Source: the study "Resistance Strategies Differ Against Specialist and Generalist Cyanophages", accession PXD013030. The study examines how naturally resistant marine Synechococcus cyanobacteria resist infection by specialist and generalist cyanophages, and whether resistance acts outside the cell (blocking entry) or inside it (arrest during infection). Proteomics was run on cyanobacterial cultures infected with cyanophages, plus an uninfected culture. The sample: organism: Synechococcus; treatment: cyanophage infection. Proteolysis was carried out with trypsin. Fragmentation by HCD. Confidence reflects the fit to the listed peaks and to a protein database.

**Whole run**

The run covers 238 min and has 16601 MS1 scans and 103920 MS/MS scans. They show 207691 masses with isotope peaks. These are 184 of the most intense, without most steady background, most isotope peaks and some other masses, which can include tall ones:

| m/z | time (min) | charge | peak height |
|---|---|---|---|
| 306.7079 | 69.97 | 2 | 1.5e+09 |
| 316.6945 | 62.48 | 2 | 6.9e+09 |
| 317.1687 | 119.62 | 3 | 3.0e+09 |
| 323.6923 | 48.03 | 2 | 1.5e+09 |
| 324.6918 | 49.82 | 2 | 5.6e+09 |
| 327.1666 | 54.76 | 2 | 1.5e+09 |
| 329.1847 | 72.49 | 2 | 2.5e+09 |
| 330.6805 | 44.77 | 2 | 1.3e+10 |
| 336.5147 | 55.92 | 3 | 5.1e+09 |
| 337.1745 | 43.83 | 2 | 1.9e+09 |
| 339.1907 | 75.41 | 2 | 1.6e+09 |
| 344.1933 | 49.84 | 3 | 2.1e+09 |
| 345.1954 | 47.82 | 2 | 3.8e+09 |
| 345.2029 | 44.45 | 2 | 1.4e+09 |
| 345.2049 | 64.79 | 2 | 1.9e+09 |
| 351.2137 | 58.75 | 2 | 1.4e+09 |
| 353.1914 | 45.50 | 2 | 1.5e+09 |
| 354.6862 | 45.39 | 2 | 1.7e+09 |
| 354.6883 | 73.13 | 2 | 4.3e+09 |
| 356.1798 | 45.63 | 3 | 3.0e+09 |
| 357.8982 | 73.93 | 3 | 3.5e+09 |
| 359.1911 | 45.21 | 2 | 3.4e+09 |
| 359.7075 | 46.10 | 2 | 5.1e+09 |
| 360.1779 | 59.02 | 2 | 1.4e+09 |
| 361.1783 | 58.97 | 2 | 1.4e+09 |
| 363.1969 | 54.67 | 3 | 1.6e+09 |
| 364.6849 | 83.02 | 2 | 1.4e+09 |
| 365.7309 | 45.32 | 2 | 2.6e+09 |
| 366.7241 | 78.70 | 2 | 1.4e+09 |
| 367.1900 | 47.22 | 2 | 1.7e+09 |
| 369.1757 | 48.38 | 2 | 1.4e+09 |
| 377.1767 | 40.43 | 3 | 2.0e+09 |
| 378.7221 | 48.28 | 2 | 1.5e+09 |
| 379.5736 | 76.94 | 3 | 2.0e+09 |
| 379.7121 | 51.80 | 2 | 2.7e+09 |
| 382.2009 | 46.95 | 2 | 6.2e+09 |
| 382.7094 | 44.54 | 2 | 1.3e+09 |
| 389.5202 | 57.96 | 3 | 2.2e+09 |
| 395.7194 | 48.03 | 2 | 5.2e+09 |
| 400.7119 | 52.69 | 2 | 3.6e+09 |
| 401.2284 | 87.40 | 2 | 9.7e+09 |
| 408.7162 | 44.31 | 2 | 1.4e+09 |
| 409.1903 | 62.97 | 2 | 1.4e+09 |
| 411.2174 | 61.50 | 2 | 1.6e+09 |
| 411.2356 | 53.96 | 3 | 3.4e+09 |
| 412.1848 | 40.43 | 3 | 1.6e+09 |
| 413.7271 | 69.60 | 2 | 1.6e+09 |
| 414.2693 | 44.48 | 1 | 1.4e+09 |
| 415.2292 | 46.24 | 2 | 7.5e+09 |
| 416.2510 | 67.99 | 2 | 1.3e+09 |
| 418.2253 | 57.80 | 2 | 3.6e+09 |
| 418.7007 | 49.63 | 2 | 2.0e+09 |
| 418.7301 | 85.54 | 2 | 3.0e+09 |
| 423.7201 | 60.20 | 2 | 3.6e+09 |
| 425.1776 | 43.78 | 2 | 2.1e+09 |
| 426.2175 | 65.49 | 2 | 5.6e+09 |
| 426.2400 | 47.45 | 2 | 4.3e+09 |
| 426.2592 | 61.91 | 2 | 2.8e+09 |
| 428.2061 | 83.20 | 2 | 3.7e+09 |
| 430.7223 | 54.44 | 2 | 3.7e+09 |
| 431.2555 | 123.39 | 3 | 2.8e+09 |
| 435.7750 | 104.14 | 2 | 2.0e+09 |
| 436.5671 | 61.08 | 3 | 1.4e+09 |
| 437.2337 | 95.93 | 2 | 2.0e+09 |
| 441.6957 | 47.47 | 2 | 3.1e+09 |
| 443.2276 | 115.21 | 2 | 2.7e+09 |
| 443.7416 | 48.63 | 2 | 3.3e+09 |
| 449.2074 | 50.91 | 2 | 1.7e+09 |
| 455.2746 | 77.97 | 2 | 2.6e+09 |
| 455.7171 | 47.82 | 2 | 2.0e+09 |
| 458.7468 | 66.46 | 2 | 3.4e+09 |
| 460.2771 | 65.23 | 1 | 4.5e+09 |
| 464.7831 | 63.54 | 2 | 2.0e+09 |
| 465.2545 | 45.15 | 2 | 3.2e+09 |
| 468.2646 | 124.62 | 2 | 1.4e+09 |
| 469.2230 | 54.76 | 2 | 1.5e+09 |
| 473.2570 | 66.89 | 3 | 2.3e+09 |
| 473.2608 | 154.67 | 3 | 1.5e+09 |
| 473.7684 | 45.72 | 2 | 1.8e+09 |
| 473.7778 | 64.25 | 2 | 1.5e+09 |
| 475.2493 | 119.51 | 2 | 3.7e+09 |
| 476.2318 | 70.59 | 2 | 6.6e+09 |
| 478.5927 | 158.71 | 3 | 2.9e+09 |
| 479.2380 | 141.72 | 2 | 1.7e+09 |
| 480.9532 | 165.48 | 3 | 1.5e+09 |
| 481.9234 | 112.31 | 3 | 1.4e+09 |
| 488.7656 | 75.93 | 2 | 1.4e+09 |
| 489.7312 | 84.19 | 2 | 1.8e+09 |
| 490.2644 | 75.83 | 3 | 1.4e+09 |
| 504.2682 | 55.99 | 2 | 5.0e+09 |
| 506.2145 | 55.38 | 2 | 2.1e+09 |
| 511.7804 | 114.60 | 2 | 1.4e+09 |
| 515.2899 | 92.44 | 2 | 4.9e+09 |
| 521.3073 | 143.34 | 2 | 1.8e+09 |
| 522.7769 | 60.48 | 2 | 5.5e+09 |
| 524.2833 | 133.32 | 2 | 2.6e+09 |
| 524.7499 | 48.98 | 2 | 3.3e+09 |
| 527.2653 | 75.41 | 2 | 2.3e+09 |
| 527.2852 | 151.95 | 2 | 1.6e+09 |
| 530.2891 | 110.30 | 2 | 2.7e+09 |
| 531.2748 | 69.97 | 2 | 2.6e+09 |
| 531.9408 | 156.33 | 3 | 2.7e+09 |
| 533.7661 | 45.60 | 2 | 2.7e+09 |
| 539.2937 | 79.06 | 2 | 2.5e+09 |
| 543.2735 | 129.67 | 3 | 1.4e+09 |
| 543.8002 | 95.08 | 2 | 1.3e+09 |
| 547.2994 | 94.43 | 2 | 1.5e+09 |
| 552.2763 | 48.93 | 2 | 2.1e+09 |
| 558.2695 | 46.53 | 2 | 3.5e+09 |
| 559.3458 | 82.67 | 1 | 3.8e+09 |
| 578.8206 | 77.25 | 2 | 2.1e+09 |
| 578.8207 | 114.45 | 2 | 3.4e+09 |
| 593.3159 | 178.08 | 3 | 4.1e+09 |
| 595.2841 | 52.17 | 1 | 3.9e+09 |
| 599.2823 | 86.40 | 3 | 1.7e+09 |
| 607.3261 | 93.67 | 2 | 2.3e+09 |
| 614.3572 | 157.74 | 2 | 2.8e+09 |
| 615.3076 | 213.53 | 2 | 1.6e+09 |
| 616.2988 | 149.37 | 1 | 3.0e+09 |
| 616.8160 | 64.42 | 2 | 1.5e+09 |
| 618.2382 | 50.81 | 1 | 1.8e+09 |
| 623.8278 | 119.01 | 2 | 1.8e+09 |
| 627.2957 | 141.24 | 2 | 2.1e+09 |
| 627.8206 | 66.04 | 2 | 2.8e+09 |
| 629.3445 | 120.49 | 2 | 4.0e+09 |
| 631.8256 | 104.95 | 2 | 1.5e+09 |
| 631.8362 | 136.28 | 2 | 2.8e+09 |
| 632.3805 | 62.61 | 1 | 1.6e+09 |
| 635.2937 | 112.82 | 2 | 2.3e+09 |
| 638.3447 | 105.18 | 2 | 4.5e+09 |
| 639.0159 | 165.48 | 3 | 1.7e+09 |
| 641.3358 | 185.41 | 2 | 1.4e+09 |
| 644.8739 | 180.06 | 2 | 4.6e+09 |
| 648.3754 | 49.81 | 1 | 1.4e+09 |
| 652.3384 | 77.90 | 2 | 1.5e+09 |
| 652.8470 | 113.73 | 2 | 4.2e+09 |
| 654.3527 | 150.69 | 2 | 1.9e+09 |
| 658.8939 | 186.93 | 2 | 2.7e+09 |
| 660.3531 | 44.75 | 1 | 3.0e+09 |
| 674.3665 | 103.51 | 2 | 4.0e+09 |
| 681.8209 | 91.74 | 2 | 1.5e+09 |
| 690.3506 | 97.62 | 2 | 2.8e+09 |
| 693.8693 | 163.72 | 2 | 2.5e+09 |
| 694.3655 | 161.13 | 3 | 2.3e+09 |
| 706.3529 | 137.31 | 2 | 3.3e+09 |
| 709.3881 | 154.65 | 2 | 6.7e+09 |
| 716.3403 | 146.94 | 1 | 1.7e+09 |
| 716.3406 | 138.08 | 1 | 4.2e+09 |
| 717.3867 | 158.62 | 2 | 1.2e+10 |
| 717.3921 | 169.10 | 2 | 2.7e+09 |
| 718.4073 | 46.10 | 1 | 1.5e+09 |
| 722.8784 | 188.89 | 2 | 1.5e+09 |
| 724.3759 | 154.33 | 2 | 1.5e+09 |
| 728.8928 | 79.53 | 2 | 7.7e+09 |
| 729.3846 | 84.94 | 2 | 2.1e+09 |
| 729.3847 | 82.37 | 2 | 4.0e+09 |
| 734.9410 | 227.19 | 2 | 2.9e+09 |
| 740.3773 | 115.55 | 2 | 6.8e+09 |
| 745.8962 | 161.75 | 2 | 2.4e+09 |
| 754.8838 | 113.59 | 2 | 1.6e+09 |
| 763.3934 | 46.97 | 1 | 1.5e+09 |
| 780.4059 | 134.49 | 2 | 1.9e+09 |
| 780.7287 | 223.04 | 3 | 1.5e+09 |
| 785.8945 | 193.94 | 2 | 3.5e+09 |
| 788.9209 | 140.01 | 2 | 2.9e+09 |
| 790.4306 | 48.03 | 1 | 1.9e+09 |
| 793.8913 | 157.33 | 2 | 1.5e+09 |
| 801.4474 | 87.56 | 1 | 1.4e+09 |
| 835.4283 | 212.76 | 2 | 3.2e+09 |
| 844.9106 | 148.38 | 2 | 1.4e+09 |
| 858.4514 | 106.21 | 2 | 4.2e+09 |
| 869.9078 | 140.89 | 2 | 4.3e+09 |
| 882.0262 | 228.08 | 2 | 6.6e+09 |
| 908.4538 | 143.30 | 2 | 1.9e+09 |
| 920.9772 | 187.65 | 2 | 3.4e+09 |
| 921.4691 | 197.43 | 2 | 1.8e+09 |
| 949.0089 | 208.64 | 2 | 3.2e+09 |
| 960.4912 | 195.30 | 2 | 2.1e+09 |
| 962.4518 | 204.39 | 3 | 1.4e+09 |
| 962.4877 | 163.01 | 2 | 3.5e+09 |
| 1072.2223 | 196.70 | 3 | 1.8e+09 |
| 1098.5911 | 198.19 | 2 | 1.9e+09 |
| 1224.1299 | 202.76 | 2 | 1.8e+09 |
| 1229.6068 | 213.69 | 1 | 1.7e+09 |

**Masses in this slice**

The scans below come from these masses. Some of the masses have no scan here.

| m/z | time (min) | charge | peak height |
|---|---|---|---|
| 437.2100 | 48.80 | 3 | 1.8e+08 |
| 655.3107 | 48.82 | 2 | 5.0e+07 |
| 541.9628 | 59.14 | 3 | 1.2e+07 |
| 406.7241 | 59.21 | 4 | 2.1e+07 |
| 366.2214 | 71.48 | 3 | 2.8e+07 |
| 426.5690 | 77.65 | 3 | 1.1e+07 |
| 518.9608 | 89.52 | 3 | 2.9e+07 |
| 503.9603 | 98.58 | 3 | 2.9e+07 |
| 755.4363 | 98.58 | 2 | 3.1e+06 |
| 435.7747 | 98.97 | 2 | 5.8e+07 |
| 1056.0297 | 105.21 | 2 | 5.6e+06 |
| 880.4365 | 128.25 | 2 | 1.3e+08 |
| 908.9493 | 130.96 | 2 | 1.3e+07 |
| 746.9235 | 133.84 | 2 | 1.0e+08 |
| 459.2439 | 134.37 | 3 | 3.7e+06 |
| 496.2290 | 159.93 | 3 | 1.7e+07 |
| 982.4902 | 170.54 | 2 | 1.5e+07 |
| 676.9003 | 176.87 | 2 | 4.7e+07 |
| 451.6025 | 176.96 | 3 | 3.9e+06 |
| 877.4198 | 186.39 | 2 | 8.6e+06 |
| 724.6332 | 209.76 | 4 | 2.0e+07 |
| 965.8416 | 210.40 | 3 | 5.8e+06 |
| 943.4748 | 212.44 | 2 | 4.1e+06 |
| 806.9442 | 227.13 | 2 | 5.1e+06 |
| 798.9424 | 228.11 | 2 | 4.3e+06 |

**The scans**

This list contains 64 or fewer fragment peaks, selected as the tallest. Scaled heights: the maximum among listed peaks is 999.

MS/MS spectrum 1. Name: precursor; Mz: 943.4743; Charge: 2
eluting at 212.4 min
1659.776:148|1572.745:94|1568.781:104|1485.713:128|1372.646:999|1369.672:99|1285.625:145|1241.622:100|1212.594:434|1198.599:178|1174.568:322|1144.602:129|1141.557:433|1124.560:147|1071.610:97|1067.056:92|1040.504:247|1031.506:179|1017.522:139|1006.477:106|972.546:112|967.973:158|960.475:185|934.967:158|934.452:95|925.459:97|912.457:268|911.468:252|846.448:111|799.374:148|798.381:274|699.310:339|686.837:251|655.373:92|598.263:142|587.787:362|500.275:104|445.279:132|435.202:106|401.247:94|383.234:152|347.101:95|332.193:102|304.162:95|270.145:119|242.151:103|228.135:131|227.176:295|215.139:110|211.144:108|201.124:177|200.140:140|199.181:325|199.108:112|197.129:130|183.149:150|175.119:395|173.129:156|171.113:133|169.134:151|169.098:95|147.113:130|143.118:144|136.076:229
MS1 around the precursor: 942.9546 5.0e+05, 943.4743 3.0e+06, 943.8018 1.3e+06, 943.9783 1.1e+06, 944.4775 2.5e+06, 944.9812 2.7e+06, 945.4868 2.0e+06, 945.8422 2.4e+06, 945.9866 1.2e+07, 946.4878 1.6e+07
Proposed sequence: LLSSLC(cam)ATELVTYMER
P(correct): 0.99
Also possible: none found
Interpreted peaks: 1212.59 = y10; 1141.56 = y9; 175.12 = y1; 699.31 = y5; 199.18 = a2; 227.18 = b2; 798.38 = y6; 911.47 = y7; 1040.50 = y8; 136.08 = immonium Y; 201.12 = LS internal; 934.97 = precursor-NH3(2+); 173.13 = LS-CO internal; 383.23 = b4-H2O; 1659.78 = y14; 598.26 = y4; 1485.71 = y12; 846.45 = b8; 435.20 = y3; 304.16 = y2; 1572.75 = y13

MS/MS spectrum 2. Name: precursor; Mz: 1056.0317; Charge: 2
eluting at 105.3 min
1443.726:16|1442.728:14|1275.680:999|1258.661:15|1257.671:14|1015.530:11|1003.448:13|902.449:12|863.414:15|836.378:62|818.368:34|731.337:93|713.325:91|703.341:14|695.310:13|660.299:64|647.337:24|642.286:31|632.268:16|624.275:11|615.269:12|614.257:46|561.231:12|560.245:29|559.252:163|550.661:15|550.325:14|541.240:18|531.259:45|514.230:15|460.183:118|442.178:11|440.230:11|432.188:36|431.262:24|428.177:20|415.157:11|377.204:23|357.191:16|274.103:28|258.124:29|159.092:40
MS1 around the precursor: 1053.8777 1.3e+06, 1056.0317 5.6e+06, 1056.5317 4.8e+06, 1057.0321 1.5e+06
Proposed sequence: not identified

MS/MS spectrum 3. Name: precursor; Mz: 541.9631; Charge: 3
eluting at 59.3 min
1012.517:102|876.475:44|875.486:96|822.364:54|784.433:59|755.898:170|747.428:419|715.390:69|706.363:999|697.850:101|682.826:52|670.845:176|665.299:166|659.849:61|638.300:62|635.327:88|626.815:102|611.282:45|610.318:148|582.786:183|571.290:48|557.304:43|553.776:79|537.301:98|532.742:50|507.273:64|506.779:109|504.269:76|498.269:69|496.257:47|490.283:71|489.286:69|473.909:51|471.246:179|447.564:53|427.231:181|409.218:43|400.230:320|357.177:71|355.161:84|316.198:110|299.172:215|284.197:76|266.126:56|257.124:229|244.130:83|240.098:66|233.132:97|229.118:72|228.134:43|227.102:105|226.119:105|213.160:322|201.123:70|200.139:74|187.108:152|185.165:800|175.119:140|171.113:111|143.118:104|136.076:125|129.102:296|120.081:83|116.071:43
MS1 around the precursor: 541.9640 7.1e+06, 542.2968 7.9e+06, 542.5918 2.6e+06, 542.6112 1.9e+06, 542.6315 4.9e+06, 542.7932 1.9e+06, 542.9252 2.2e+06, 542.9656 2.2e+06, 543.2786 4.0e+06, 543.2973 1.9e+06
Proposed sequence: LVAAQEHQPLHPQR
P(correct): 0.99
Also possible: none found
Interpreted peaks: 706.36 = y12(2+); 185.17 = a2; 747.43 = y6; 213.16 = b2; 400.23 = y3; 471.25 = y12(3+); 670.85 = y11(2+); 755.90 = y13(2+); 175.12 = y1; 171.11 = VA internal; 506.78 = y8(2+); 226.12 = QP internal; 143.12 = VA-CO internal; 626.82 = y10-NH3(2+); 697.85 = y12-NH3(2+); 875.49 = y7; 635.33 = y10(2+); 284.20 = b3; 504.27 = y13(3+); 266.13 = HQ internal; 447.56 = y11(3+)

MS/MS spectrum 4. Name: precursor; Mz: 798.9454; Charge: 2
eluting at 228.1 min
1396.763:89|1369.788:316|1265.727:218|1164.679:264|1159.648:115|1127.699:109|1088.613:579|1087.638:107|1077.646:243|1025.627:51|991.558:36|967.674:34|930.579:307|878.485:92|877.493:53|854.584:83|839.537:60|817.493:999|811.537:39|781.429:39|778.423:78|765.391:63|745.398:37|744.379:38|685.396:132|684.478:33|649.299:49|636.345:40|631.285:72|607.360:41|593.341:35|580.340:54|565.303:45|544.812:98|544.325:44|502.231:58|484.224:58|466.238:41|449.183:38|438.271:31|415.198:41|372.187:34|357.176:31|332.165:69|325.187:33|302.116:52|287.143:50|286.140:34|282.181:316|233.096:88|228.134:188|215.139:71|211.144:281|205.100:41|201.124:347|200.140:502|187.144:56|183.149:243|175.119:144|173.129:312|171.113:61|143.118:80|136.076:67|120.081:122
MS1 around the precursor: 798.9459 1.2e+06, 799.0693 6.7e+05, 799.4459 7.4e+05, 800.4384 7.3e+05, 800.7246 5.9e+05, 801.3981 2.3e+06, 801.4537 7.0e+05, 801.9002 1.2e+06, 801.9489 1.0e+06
Proposed sequence: SIMTSFLPITLFAR
P(correct): 0.99
Also possible: none found
Interpreted peaks: 817.49 = y7; 201.12 = b2; 173.13 = a2; 930.58 = y8; 211.14 = LP internal; 1164.68 = y10; 1077.65 = y9; 183.15 = LP-CO internal; 1265.73 = y11; 175.12 = y1; 120.08 = immonium F; 1396.76 = y12; 233.10 = MT internal; 215.14 = IT internal; 332.17 = b3; 502.23 = b5-H2O; 187.14 = IT-CO internal; 649.30 = b6-H2O; 607.36 = y5; 415.20 = b4-H2O; 205.10 = MT-CO internal

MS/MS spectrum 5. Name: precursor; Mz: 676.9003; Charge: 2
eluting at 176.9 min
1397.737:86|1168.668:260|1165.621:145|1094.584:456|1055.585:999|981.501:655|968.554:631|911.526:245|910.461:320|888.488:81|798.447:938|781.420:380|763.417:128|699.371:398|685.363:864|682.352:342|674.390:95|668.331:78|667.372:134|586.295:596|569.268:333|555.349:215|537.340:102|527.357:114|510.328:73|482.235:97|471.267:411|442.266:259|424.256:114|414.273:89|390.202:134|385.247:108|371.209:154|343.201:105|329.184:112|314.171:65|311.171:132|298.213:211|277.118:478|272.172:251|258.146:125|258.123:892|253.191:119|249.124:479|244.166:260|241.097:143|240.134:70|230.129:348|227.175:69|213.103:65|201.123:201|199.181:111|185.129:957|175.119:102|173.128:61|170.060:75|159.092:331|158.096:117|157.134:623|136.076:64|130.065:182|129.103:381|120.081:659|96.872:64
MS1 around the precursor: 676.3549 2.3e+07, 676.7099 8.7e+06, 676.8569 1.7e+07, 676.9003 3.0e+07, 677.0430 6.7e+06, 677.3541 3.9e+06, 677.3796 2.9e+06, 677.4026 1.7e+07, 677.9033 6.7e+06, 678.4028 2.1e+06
Proposed sequence: ALLSGLLVDQAPR
P(correct): 0.99
Also possible: none found
Interpreted peaks: 1055.59 = y10; 185.13 = b2; 798.45 = y7; 685.36 = y6; 968.55 = y9; 157.13 = a2; 586.30 = y5; 471.27 = y4; 781.42 = y7-NH3; 569.27 = y5-NH3; 1168.67 = y11; 442.27 = b5; 272.17 = y2; 911.53 = y8; 555.35 = b6; 298.21 = b3; 201.12 = LS internal; 258.15 = LSG internal; 527.36 = a6; 424.26 = b5-H2O; 199.18 = LL-CO internal; 385.25 = b4; 537.34 = b6-H2O; 175.12 = y1; 414.27 = a5; 668.33 = y6-NH3; 240.13 = LSG-H2O internal; 227.18 = LL internal; 173.13 = LS-CO internal
Probably co-isolated: FELIKPPTDVDVVM(ox)IAPK [z=3] - 244.17 = y2; 277.12 = b2; 390.20 = b3; 674.39 = y6; 888.49 = y8; 1397.74 = y13

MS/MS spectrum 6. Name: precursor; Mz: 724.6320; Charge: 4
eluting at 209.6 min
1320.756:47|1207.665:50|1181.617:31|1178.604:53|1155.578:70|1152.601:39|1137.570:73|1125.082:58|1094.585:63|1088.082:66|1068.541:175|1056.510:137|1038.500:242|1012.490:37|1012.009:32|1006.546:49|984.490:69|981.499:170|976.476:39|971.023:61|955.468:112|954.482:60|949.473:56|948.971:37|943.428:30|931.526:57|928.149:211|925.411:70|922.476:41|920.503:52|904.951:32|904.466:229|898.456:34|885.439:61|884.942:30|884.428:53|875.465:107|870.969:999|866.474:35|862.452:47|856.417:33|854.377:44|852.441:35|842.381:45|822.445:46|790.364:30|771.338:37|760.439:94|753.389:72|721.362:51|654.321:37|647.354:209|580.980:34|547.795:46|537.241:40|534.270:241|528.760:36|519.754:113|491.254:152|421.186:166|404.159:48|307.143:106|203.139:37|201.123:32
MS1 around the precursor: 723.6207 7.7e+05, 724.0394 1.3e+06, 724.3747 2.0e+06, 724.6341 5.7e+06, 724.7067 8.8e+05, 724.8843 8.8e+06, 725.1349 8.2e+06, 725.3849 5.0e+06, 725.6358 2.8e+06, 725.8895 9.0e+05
Proposed sequence: IAGVNHEYATVPGVREDVLDILLNC(cam)K
P(correct): 0.99
Also possible: none found
Interpreted peaks: 870.97 = y15(2+); 1038.50 = b10-H2O; 534.27 = y4; 904.47 = y24(3+); 928.15 = y25(3+); 647.35 = y5; 1068.54 = b20(2+); 421.19 = y3; 1056.51 = b10; 519.75 = b10-H2O(2+); 955.47 = b9; 875.47 = y7; 307.14 = y2; 760.44 = y6; 1137.57 = b11-H2O; 1155.58 = b11; 1088.08 = y19(2+); 971.02 = y17(2+); 954.48 = b18(2+); 1125.08 = b21(2+); 884.43 = b8; 920.50 = y16(2+); 721.36 = b7; 1006.55 = y18(2+); 404.16 = y3-NH3; 862.45 = y15-NH3(2+); 822.45 = y14(2+); 1152.60 = y20(2+); 654.32 = PGVRED internal; 528.76 = b10(2+); 852.44 = y22(3+); 580.98 = y15(3+); 201.12 = TV internal; 904.95 = b17(2+); 1181.62 = b22(2+)

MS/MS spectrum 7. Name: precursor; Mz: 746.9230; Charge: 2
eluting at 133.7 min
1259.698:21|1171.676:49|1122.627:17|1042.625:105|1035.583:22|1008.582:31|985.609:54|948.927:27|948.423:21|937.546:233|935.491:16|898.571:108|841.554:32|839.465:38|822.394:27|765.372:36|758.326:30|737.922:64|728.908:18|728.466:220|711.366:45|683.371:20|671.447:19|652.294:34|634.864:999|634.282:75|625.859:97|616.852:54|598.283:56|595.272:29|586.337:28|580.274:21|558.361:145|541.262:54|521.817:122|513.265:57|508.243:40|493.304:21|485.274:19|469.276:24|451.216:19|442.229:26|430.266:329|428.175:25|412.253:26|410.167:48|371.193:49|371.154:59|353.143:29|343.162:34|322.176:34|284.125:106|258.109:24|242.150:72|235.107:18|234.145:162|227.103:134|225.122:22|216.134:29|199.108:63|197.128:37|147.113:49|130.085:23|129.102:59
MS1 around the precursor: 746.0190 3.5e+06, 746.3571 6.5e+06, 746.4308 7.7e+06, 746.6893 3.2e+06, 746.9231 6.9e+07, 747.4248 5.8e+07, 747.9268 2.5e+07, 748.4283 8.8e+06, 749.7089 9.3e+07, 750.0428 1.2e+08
Proposed sequence: (pyro)-QIPEGSGIGIKPVSK
P(correct): 0.99
Also possible: none found
Interpreted peaks: 634.86 = y13(2+); 430.27 = y4; 728.47 = y7; 234.15 = y2; 558.36 = y5; 227.10 = PE internal; 521.82 = y11(2+); 898.57 = y9; 284.13 = PEG internal; 1042.63 = y11; 625.86 = y13-H2O(2+); 634.28 = b7-H2O; 737.92 = precursor-H2O(2+); 199.11 = PE-CO internal; 129.10 = y1-H2O; 371.15 = PEGS internal; 541.26 = PEGSGI internal; 985.61 = y10; 1171.68 = y12; 147.11 = y1; 508.24 = b5; 197.13 = a2; 765.37 = b8; 322.18 = b3; 652.29 = b7; 841.55 = y8; 216.13 = y2-H2O; 595.27 = b6; 586.34 = y12(2+); 822.39 = b9; 412.25 = y4-H2O; 428.18 = PEGSG internal; 130.09 = y1-NH3; 225.12 = b2; 493.30 = y10(2+); 1259.70 = b13; 671.45 = y6; 451.22 = b4; 935.49 = b10

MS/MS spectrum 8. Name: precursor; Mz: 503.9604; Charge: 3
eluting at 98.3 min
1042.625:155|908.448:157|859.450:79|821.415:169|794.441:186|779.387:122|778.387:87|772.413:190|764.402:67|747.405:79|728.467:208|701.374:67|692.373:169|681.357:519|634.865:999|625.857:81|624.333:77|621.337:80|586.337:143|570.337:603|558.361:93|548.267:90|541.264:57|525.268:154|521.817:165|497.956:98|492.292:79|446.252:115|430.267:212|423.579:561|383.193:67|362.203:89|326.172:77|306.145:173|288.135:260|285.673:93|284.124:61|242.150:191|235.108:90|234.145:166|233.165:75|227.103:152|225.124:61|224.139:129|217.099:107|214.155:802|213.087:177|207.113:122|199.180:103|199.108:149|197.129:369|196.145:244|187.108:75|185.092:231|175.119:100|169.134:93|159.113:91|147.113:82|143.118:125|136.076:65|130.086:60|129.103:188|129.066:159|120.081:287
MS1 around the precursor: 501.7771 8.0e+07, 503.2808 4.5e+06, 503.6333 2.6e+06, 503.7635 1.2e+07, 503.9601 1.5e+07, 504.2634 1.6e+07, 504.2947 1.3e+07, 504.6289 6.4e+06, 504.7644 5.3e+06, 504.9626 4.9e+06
Against scan 7, the neutral mass is about 17.03 Da heavier. Shared peaks include that scan's y2, y4, y5, y7, y11, y11(2+), y12(2+) and y13(2+). Shifted by that mass: scan 7's b2 to 242.15, b5 to 525.27.
Proposed sequence: QIPEGSGIGIKPVSK
P(correct): 0.99
Also possible: none found
Interpreted peaks: 634.87 = y13(2+); 214.16 = a2; 423.58 = y13(3+); 430.27 = y4; 728.47 = y7; 242.15 = b2; 129.10 = y1-H2O; 821.42 = b9-H2O; 234.15 = y2; 521.82 = y11(2+); 1042.63 = y11; 525.27 = b5; 586.34 = y12(2+); 224.14 = b2-H2O; 497.96 = precursor-H2O(3+); 558.36 = y5; 147.11 = y1; 625.86 = y13-H2O(2+); 764.40 = b8-H2O; 225.12 = b2-NH3; 284.12 = PEG internal; 130.09 = y1-NH3; 541.26 = PEGSGI internal

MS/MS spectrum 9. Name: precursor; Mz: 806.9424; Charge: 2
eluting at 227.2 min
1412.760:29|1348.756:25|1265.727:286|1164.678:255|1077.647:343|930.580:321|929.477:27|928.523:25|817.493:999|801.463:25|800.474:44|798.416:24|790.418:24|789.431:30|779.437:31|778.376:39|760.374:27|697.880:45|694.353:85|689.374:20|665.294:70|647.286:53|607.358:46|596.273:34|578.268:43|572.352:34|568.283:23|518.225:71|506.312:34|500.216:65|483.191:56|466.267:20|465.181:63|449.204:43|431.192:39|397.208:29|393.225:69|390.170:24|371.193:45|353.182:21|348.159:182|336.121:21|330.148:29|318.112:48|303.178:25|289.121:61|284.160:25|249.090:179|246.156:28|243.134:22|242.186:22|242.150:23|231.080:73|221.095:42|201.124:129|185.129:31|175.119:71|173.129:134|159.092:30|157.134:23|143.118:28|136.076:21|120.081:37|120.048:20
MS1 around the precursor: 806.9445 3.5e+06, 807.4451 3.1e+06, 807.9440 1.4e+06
Compared with scan 4, this peptide measures about 15.99 Da heavier. Shared peaks include that scan's b2, y1, y5, y7, y8, y9, y10 and y11. Moved by the same mass: scan 4's b3 to 348.16, y12 to 1412.76.
Proposed sequence: SIM(ox)TSFLPITLFAR
P(correct): 0.99
Also possible: none found
Interpreted peaks: 817.49 = y7; 1077.65 = y9; 930.58 = y8; 1265.73 = y11; 1164.68 = y10; 348.16 = b3; 249.09 = M(ox)T internal; 173.13 = a2; 201.12 = b2; 231.08 = M(ox)T-H2O internal; 175.12 = y1; 518.23 = b5-H2O; 665.29 = b6-H2O; 393.23 = y3; 483.19 = M(ox)TSF internal; 318.11 = M(ox)TS-H2O internal; 607.36 = y5; 697.88 = y12-H2O(2+); 800.47 = y7-NH3; 449.20 = b4; 221.10 = M(ox)T-CO internal; 778.38 = b7-H2O; 431.19 = b4-H2O; 120.08 = immonium F; 506.31 = y4; 330.15 = b3-H2O; 1412.76 = y12; 246.16 = y2; 284.16 = b3-CH4SO; 1348.76 = y12-CH4SO; 336.12 = M(ox)TS internal

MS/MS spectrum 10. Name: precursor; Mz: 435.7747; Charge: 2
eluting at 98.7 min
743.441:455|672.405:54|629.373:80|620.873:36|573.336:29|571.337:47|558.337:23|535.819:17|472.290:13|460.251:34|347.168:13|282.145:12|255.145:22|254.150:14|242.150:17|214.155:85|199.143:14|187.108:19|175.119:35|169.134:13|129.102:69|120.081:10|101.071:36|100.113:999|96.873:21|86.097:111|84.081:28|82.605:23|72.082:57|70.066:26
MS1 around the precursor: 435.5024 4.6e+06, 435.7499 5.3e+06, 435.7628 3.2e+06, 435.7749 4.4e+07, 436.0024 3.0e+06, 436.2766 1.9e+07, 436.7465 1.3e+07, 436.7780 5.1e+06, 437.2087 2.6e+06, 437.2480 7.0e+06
Proposed sequence: IVSVISPR
P(correct): 0.35
Also possible: none found
Interpreted peaks: 86.10 = immonium L/I; 72.08 = immonium V; 175.12 = y1; 70.07 = immonium P; 255.15 = y2-NH3; 472.29 = y4

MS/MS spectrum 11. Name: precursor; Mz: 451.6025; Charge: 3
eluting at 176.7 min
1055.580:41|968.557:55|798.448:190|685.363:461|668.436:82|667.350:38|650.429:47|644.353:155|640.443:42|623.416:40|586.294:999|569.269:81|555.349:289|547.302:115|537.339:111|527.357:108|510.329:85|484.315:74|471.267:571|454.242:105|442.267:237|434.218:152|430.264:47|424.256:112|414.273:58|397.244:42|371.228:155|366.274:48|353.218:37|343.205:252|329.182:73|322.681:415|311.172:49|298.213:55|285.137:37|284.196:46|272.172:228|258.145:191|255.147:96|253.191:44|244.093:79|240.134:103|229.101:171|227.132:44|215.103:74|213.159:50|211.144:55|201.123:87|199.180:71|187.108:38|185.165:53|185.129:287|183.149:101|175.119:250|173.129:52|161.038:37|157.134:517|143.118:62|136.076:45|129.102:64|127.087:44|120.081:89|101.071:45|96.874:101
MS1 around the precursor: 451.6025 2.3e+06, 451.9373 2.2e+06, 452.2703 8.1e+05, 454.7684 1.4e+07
The same neutral mass as scan 5, at another charge and at about the same time. Recurring here: scan 5's y1, y2, y4, y5, y6, y7, y9 and y10.
Proposed sequence: ALLSGLLVDQAPR
P(correct): 0.99
Also possible: none found
Interpreted peaks: 586.29 = y5; 471.27 = y4; 157.13 = a2; 685.36 = y6; 555.35 = b6; 185.13 = b2; 343.21 = y3; 175.12 = y1; 442.27 = b5; 272.17 = y2; 258.15 = LSG internal; 798.45 = y7; 371.23 = LLSG internal; 424.26 = b5-H2O; 537.34 = b6-H2O; 527.36 = a6; 454.24 = y4-NH3; 240.13 = LSG-H2O internal; 255.15 = y2-NH3; 201.12 = LS internal; 668.44 = b7; 569.27 = y5-NH3; 244.09 = DQ internal; 215.10 = VD internal; 414.27 = a5; 298.21 = b3; 968.56 = y9; 185.17 = LV-CO internal; 173.13 = LS-CO internal; 213.16 = LV internal; 650.43 = b7-H2O; 284.20 = GLL internal; 101.07 = immonium Q; 640.44 = a7; 1055.58 = y10; 187.11 = VD-CO internal; 667.35 = y6-H2O; 285.14 = y5-NH3(2+)

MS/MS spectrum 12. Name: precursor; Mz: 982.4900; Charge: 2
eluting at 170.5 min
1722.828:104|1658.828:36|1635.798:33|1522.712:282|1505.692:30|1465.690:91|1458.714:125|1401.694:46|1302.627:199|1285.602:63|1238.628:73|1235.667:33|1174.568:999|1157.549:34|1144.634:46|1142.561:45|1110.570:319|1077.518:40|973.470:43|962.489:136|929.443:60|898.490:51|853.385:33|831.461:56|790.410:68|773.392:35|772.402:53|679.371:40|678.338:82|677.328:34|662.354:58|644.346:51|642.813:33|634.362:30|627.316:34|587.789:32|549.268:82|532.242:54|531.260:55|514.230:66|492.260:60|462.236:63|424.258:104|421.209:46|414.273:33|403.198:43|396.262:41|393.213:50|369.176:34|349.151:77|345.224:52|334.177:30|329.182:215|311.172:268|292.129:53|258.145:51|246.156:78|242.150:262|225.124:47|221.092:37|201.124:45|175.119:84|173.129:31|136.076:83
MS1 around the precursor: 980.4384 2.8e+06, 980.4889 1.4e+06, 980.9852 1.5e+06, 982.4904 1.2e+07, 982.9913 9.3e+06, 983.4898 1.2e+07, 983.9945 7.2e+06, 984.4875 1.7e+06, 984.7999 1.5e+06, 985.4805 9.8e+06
Proposed sequence: LQSIGYQPDGNLWM(ox)VAR
P(correct): 0.99
Also possible: none found
Interpreted peaks: 1174.57 = y10; 1110.57 = y10-CH4SO; 1522.71 = y13; 311.17 = b3-H2O; 242.15 = b2; 329.18 = b3; 1302.63 = y11; 962.49 = y8; 1458.71 = y13-CH4SO; 1722.83 = y15; 424.26 = b4-H2O; 1465.69 = y12; 175.12 = y1; 136.08 = immonium Y; 678.34 = y5; 246.16 = y2; 349.15 = GYQ internal; 1238.63 = y11-CH4SO; 790.41 = b7; 462.24 = IGYQ internal; 1285.60 = y11-NH3; 492.26 = y4; 662.35 = b6; 292.13 = YQ internal; 772.40 = b7-H2O; 345.22 = y3; 898.49 = y8-CH4SO; 644.35 = b6-H2O; 258.15 = SIG internal; 225.12 = b2-NH3; 421.21 = SIGY internal; 1401.69 = y12-CH4SO; 201.12 = SI internal; 1077.52 = y9; 221.09 = GY internal; 1658.83 = y15-CH4SO; 1157.55 = y10-NH3; 642.81 = y11-H2O(2+); 1635.80 = y14; 587.79 = y10(2+); 173.13 = SI-CO internal; 1505.69 = y13-NH3; 334.18 = IGY internal

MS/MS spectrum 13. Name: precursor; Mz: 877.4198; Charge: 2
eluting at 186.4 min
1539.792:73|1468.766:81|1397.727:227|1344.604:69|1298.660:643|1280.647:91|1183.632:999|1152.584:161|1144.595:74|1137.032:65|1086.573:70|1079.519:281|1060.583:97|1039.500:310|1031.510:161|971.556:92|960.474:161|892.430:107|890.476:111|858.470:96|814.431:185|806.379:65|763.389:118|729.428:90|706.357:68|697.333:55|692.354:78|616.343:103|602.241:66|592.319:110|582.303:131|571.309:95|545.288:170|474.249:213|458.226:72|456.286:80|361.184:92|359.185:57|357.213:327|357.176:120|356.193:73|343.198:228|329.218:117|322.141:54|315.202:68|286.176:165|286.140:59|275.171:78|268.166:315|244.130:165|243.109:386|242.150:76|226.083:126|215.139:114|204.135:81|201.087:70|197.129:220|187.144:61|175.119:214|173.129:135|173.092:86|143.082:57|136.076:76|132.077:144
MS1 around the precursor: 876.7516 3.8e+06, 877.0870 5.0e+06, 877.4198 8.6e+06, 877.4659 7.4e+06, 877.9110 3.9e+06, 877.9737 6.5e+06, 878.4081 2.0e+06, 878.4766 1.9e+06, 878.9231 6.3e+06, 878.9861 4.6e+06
Proposed sequence: MANETM(ox)GIALGMIETR
P(correct): 0.85
Also possible: M(ox)ANETMGIALGMIETR - 0.05
Interpreted peaks for the first candidate: 175.12 = y1; 890.48 = y8; 1060.58 = y10; 706.36 = y6
Probably co-isolated: ITAAVDPDLELAAIADR [z=2] - 215.14 = b2; 286.18 = b3; 357.21 = b4; 361.18 = y3; 571.31 = b6; 616.34 = y6; 729.43 = y7; 858.47 = y8; 971.56 = y9; 1086.57 = y10; 1183.63 = y11; 1298.66 = y12; 1397.73 = y13; 1468.77 = y14; 1539.79 = y15

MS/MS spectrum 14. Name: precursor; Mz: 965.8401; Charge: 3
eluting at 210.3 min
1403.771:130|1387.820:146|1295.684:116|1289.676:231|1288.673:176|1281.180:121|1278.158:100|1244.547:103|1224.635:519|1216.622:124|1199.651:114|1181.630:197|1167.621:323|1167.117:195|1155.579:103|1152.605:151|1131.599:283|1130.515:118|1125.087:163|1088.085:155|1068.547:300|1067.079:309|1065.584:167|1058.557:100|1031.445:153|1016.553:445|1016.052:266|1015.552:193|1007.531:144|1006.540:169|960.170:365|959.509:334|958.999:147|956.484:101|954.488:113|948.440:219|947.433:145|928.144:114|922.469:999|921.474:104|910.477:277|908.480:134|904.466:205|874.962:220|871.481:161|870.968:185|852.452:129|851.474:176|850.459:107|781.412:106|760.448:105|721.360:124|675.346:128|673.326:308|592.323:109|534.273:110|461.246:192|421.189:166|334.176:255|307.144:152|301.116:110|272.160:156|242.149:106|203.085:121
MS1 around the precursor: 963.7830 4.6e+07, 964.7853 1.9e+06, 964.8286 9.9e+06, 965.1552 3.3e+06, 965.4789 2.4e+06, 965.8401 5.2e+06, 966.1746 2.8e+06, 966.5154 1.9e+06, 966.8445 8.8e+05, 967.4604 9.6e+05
Same neutral mass as scan 6, in a different charge state. The peaks in common include that scan's y3, y4, y6, y15(2+), y19(2+), y20(2+), y24(3+) and y25(3+).
Proposed sequence: IAGVNHEYATVPGVREDVLDILLNC(cam)K
P(correct): 0.90
Also possible: none found
Interpreted peaks: 960.17 = precursor-NH3(3+); 1068.55 = b20(2+); 904.47 = y24(3+); 1181.63 = b22(2+); 870.97 = y15(2+); 421.19 = y3; 1125.09 = b21(2+); 272.16 = ATV internal; 1088.09 = y19(2+); 307.14 = y2; 1152.61 = y20(2+); 721.36 = b7; 928.14 = y25(3+); 954.49 = b18(2+); 534.27 = y4; 592.32 = b6; 242.15 = b3; 760.45 = y6; 1155.58 = b11; 1278.16 = y22(2+)

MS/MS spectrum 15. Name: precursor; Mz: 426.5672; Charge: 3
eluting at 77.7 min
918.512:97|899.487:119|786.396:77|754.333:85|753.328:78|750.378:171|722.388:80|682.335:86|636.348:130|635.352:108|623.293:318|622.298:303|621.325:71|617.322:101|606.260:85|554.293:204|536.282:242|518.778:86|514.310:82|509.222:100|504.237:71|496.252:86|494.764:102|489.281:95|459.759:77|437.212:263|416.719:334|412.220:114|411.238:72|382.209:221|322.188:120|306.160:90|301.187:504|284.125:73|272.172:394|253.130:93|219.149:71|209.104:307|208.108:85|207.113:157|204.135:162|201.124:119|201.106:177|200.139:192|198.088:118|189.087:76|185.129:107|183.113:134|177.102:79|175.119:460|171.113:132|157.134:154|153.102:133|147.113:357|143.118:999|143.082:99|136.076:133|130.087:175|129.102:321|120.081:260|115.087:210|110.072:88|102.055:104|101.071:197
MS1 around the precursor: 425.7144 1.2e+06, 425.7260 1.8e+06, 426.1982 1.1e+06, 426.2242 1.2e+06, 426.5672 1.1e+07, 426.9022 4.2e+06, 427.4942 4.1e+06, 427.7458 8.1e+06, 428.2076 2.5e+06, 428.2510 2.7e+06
Proposed sequence: GIAHIEEVQPGK
P(correct): 0.99
Also possible: none found
Interpreted peaks: 143.12 = a2; 301.19 = y3; 147.11 = y1; 129.10 = y1-H2O; 382.21 = VQPG internal; 554.29 = y10(2+); 101.07 = immonium Q; 130.09 = y1-NH3; 750.38 = b7; 204.14 = y2; 153.10 = b2-H2O; 171.11 = b2; 322.19 = IAH internal; 899.49 = y8; 412.22 = y4-NH3; 102.06 = immonium E; 110.07 = immonium H; 518.78 = y9(2+); 722.39 = a7; 786.40 = y7; 411.24 = y4-H2O

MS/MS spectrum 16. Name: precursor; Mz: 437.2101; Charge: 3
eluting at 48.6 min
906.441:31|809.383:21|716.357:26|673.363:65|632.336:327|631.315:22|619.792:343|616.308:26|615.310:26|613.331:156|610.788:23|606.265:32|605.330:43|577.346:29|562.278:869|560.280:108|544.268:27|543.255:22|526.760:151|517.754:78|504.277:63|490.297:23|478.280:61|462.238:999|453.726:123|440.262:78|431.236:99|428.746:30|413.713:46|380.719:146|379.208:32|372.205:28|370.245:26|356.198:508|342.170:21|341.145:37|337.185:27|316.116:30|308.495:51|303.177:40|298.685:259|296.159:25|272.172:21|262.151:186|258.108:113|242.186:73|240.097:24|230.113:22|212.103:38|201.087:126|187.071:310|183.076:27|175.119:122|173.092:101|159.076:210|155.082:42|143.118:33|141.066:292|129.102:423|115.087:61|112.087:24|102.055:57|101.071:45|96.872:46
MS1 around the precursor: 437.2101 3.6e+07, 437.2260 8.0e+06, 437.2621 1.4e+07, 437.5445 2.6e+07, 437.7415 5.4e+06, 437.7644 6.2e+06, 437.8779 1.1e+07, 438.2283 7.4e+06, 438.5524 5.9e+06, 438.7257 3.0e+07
Proposed sequence: ADAEPDDRPAPR
P(correct): 0.99
Also possible: none found
Interpreted peaks: 462.24 = y8(2+); 562.28 = y10(2+); 356.20 = y6(2+); 619.79 = y11(2+); 187.07 = b2; 298.69 = y5(2+); 159.08 = a2; 526.76 = y9(2+); 201.09 = AE internal; 453.73 = y8-NH3(2+); 175.12 = y1; 258.11 = b3; 173.09 = AE-CO internal; 517.75 = y9-H2O(2+); 440.26 = y4; 102.06 = immonium E; 413.71 = y7(2+); 906.44 = y8-NH3; 316.12 = DAE internal; 183.08 = AE-H2O internal; 112.09 = immonium R-NH3; 240.10 = b3-H2O; 610.79 = y11-H2O(2+); 230.11 = a3; 272.17 = y2; 809.38 = y7-NH3

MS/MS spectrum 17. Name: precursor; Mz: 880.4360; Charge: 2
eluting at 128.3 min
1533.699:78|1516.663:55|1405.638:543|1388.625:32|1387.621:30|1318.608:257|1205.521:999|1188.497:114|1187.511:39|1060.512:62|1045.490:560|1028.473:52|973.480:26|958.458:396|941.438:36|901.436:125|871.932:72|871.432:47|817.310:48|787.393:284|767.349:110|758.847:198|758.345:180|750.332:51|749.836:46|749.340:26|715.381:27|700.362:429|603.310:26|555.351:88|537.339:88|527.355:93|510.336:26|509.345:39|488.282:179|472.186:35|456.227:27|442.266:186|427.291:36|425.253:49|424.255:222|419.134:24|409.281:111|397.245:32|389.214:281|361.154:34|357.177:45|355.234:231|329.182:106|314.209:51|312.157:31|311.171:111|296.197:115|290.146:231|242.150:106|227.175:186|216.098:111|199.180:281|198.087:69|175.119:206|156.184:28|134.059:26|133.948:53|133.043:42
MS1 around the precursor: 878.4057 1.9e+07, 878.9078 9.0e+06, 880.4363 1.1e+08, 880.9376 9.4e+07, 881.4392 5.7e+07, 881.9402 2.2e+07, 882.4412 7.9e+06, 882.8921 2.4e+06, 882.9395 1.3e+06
Proposed sequence: LLQSLC(cam)SGNSPDVVDR
P(correct): 0.99
Also possible: none found
Interpreted peaks: 1205.52 = y11; 1045.49 = y10; 1405.64 = y13; 700.36 = y6; 958.46 = y9; 787.39 = y7; 389.21 = y3; 199.18 = a2; 1318.61 = y12; 355.23 = b3; 290.15 = y2; 424.26 = b4-H2O; 175.12 = y1; 758.85 = y14-H2O(2+)+i; 227.18 = b2; 442.27 = b4; 758.35 = y14-H2O(2+); 488.28 = y4; 901.44 = y8; 1188.50 = y11-NH3; 311.17 = LQS-H2O internal; 216.10 = QS internal; 767.35 = y14(2+); 242.15 = LQ internal; 329.18 = LQS internal; 527.36 = a5; 537.34 = b5-H2O; 555.35 = b5; 1533.70 = y14; 871.93 = precursor-H2O(2+)+i; 198.09 = QS-H2O internal; 1060.51 = b10; 1516.66 = y14-NH3; 1028.47 = y10-NH3; 871.43 = precursor-H2O(2+); 133.04 = immonium C(cam); 1187.51 = y11-H2O; 941.44 = y9-NH3; 361.15 = SLC(cam) internal; 1388.63 = y13-H2O+i; 312.16 = PDV internal; 1387.62 = y13-H2O; 715.38 = b6; 603.31 = y5; 973.48 = b9; 419.13 = C(cam)SGN internal

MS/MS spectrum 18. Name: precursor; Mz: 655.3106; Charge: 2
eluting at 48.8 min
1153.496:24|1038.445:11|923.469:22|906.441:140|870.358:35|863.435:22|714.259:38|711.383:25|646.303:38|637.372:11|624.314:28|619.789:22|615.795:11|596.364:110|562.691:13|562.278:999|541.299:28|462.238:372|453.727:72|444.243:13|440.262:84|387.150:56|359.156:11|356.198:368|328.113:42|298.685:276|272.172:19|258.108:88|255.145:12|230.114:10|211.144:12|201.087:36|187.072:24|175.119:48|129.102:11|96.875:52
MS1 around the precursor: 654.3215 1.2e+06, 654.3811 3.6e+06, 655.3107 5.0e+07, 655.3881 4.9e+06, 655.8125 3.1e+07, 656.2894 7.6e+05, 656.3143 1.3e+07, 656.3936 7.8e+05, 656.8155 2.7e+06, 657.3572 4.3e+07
The same neutral mass as scan 16, at another charge and at about the same time. Recurring here: that scan's b3, y1, y2, y4, y6(2+), y8(2+), y10(2+) and y11(2+).
Proposed sequence: ADAEPDDRPAPR
P(correct): 0.99
Also possible: none found
Interpreted peaks: 562.28 = y10(2+); 462.24 = y8(2+); 356.20 = y6(2+); 906.44 = y8-NH3; 596.36 = y5; 258.11 = b3; 440.26 = y4; 453.73 = y8-NH3(2+); 387.15 = b4; 175.12 = y1; 328.11 = PDD internal; 646.30 = precursor-H2O(2+); 714.26 = b7; 201.09 = AE internal; 870.36 = b8; 711.38 = y6; 187.07 = b2; 619.79 = y11(2+); 923.47 = y8; 272.17 = y2; 255.15 = y2-NH3; 1038.45 = b10; 359.16 = a4; 230.11 = a3

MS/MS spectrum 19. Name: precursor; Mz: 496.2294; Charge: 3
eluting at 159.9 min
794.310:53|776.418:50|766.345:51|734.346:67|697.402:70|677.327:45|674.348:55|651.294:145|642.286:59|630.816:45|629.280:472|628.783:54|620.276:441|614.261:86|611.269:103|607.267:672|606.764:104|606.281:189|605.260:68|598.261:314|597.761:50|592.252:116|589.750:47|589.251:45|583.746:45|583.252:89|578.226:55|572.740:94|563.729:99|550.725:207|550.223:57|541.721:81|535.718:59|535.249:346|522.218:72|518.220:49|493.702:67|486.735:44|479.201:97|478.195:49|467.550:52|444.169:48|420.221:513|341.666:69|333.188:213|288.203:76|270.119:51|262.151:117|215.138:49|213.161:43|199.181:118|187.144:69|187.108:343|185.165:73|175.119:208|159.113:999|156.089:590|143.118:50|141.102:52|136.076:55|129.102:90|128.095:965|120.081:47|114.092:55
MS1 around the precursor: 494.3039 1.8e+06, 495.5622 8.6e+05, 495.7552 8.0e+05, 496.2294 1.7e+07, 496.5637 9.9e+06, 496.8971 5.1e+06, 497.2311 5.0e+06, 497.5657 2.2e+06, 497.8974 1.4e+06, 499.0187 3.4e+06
Proposed sequence: unknown

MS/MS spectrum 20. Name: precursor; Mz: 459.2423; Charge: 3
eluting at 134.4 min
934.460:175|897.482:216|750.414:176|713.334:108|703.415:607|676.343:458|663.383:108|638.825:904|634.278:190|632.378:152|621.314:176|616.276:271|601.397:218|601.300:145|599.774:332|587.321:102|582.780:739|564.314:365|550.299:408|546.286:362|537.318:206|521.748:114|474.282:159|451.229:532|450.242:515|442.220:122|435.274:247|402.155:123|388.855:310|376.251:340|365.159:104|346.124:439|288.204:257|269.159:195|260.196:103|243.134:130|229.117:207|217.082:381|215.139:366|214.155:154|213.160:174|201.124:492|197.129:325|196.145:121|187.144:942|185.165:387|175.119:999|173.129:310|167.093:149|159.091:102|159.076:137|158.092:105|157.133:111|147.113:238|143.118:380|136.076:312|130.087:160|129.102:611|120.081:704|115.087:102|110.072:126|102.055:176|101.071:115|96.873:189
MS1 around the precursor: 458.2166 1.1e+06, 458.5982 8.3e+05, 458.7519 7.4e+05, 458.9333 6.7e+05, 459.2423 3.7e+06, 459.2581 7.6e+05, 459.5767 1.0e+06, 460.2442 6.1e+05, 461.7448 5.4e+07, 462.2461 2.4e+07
Proposed sequence: VGQH(cam)FSVEFIR
P(correct): 0.90
Also possible: none found
Interpreted peaks: 175.12 = y1; 638.83 = y10(2+); 120.08 = immonium F; 129.10 = a2; 564.31 = y4; 546.29 = y8(2+); 288.20 = y2; 435.27 = y3; 897.48 = y7; 750.41 = y6; 102.06 = immonium E; 601.30 = b10(2+); 110.07 = immonium H; 101.07 = immonium Q; 713.33 = b6; 663.38 = y5; 158.09 = y1-NH3

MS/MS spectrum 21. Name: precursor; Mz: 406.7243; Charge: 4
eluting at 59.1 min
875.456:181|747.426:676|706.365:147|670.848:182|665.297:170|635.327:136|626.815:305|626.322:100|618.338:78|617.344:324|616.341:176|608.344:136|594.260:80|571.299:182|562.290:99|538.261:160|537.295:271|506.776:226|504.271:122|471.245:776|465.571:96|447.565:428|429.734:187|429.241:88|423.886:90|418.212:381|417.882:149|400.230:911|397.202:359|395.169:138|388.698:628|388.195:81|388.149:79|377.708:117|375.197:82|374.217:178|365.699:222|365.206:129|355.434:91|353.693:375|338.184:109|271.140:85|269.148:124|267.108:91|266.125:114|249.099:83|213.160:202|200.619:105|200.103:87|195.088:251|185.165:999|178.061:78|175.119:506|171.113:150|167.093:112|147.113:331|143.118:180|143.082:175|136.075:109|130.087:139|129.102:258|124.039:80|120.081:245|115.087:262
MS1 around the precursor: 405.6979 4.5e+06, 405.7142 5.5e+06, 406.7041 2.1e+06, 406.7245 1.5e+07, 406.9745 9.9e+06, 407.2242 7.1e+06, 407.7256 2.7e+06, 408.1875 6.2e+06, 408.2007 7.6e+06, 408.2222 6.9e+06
The same neutral mass as scan 3, at another charge and at about the same time. Recurring here: that scan's y6, y8(2+), y10(2+), y11(2+), y11(3+), y12(2+), y12(3+) and y13(3+).
Proposed sequence: LVAAQEHQPLHPQR
P(correct): 0.99
Also possible: none found
Interpreted peaks: 185.17 = a2; 400.23 = y3; 471.25 = y12(3+); 747.43 = y6; 175.12 = y1; 447.57 = y11(3+); 626.82 = y10-NH3(2+); 115.09 = AA-CO internal; 506.78 = y8(2+); 365.70 = y6-NH3(2+); 213.16 = b2; 429.73 = y7-NH3(2+); 670.85 = y11(2+); 571.30 = y9(2+); 143.12 = VA-CO internal; 374.22 = y6(2+); 143.08 = AA internal; 171.11 = VA internal; 706.37 = y12(2+); 395.17 = QEH internal; 635.33 = y10(2+); 269.15 = y4(2+); 504.27 = y13(3+); 266.13 = HQ internal; 338.18 = y8(3+); 200.62 = y3(2+); 626.32 = y10-H2O(2+); 562.29 = y9-H2O(2+); 267.11 = EH internal; 423.89 = y10(3+); 200.10 = AQ internal; 271.14 = AAQ internal; 249.10 = EH-H2O internal; 375.20 = b7(2+)

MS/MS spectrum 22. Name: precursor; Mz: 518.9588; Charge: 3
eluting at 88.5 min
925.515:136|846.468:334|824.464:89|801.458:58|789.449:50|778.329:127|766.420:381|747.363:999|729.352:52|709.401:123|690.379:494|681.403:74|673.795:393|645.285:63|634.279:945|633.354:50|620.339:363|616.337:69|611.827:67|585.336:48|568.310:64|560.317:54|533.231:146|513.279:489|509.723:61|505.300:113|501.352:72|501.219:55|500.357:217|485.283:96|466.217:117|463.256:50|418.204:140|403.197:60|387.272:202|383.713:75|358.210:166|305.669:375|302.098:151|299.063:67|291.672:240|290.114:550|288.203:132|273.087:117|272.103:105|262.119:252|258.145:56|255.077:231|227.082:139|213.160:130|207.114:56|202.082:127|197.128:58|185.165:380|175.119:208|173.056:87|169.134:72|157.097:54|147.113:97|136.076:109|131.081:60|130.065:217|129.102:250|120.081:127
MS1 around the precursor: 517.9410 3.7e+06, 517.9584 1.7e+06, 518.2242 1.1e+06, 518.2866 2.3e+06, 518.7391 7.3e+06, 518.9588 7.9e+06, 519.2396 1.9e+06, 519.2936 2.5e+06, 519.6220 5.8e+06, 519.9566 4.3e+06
Proposed sequence: ERGGIPVGVGQGTTVK
P(correct): 0.99
Also possible: none found
Interpreted peaks: 690.38 = y7; 513.28 = b5; 766.42 = b8; 305.67 = b6(2+); 846.47 = y9; 129.10 = y1-H2O; 709.40 = b7; 505.30 = y5; 147.11 = y1; 485.28 = a5; 383.71 = b8(2+); 681.40 = a7; 616.34 = y6-NH3; 789.45 = y8; 633.35 = y6

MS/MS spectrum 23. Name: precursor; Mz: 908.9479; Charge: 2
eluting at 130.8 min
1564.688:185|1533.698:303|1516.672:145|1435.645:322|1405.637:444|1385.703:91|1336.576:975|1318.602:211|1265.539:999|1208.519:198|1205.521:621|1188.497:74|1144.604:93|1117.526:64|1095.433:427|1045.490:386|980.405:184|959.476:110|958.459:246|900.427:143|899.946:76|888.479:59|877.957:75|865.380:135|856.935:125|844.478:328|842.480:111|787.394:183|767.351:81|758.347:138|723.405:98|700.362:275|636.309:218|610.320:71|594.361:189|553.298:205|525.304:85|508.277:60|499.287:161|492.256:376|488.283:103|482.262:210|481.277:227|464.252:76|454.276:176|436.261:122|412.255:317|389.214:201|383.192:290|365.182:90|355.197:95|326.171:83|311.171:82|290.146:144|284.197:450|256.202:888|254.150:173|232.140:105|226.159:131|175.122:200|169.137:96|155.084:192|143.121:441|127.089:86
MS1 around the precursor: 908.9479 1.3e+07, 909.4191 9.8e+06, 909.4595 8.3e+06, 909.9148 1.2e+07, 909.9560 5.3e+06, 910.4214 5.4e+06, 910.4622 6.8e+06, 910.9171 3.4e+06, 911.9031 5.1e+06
Relative to scan 17, the neutral mass is about 57.02 Da heavier. Shared peaks include that scan's y7, y9, y10, y11, y12, y13, y14 and y14(2+). Shifted by that mass: that scan's b2 to 284.20, b3 to 412.26, b4 to 499.29, b10 to 1117.53.
Proposed sequence: (cam)-LLQSLC(cam)SGNSPDVVDR
P(correct): 0.55
Also possible: none found
Interpreted peaks: 256.20 = a2; 1205.52 = y11; 284.20 = b2; 1405.64 = y13; 1045.49 = y10; 412.26 = b3; 1533.70 = y14; 700.36 = y6; 958.46 = y9; 481.28 = b4-H2O; 1318.60 = y12; 482.26 = b4-NH3; 389.21 = y3; 594.36 = b5-H2O; 787.39 = y7; 499.29 = b4; 1516.67 = y14-NH3; 290.15 = y2; 900.43 = precursor-NH3(2+); 758.35 = y14-H2O(2+); 488.28 = y4; 767.35 = y14(2+); 899.95 = precursor-H2O(2+); 1188.50 = y11-NH3; 1117.53 = b10

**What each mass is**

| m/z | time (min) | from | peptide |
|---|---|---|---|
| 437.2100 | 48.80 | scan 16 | ADAEPDDRPAPR |
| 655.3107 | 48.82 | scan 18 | ADAEPDDRPAPR |
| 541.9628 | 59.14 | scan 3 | LVAAQEHQPLHPQR |
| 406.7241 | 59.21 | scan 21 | LVAAQEHQPLHPQR |
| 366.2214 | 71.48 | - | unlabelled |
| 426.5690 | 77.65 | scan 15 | GIAHIEEVQPGK |
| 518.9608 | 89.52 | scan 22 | ERGGIPVGVGQGTTVK |
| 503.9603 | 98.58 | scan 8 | QIPEGSGIGIKPVSK |
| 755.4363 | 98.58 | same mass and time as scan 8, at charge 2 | QIPEGSGIGIKPVSK |
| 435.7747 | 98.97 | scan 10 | IVSVISPR (only a guess) |
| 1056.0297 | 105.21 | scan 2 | unlabelled |
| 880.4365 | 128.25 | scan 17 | LLQSLC(cam)SGNSPDVVDR |
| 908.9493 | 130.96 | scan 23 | (cam)-LLQSLC(cam)SGNSPDVVDR (uncertain) |
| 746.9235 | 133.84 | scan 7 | (pyro)-QIPEGSGIGIKPVSK |
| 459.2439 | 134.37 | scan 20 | VGQH(cam)FSVEFIR |
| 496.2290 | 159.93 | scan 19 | unlabelled |
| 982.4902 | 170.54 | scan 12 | LQSIGYQPDGNLWM(ox)VAR |
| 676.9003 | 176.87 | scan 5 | ALLSGLLVDQAPR |
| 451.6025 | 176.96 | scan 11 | ALLSGLLVDQAPR |
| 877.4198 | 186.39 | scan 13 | MANETM(ox)GIALGMIETR (site uncertain) |
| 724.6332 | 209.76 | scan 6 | IAGVNHEYATVPGVREDVLDILLNC(cam)K |
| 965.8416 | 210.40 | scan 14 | IAGVNHEYATVPGVREDVLDILLNC(cam)K |
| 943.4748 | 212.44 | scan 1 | LLSSLC(cam)ATELVTYMER |
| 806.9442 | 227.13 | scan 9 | SIM(ox)TSFLPITLFAR |
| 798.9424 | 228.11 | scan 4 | SIMTSFLPITLFAR |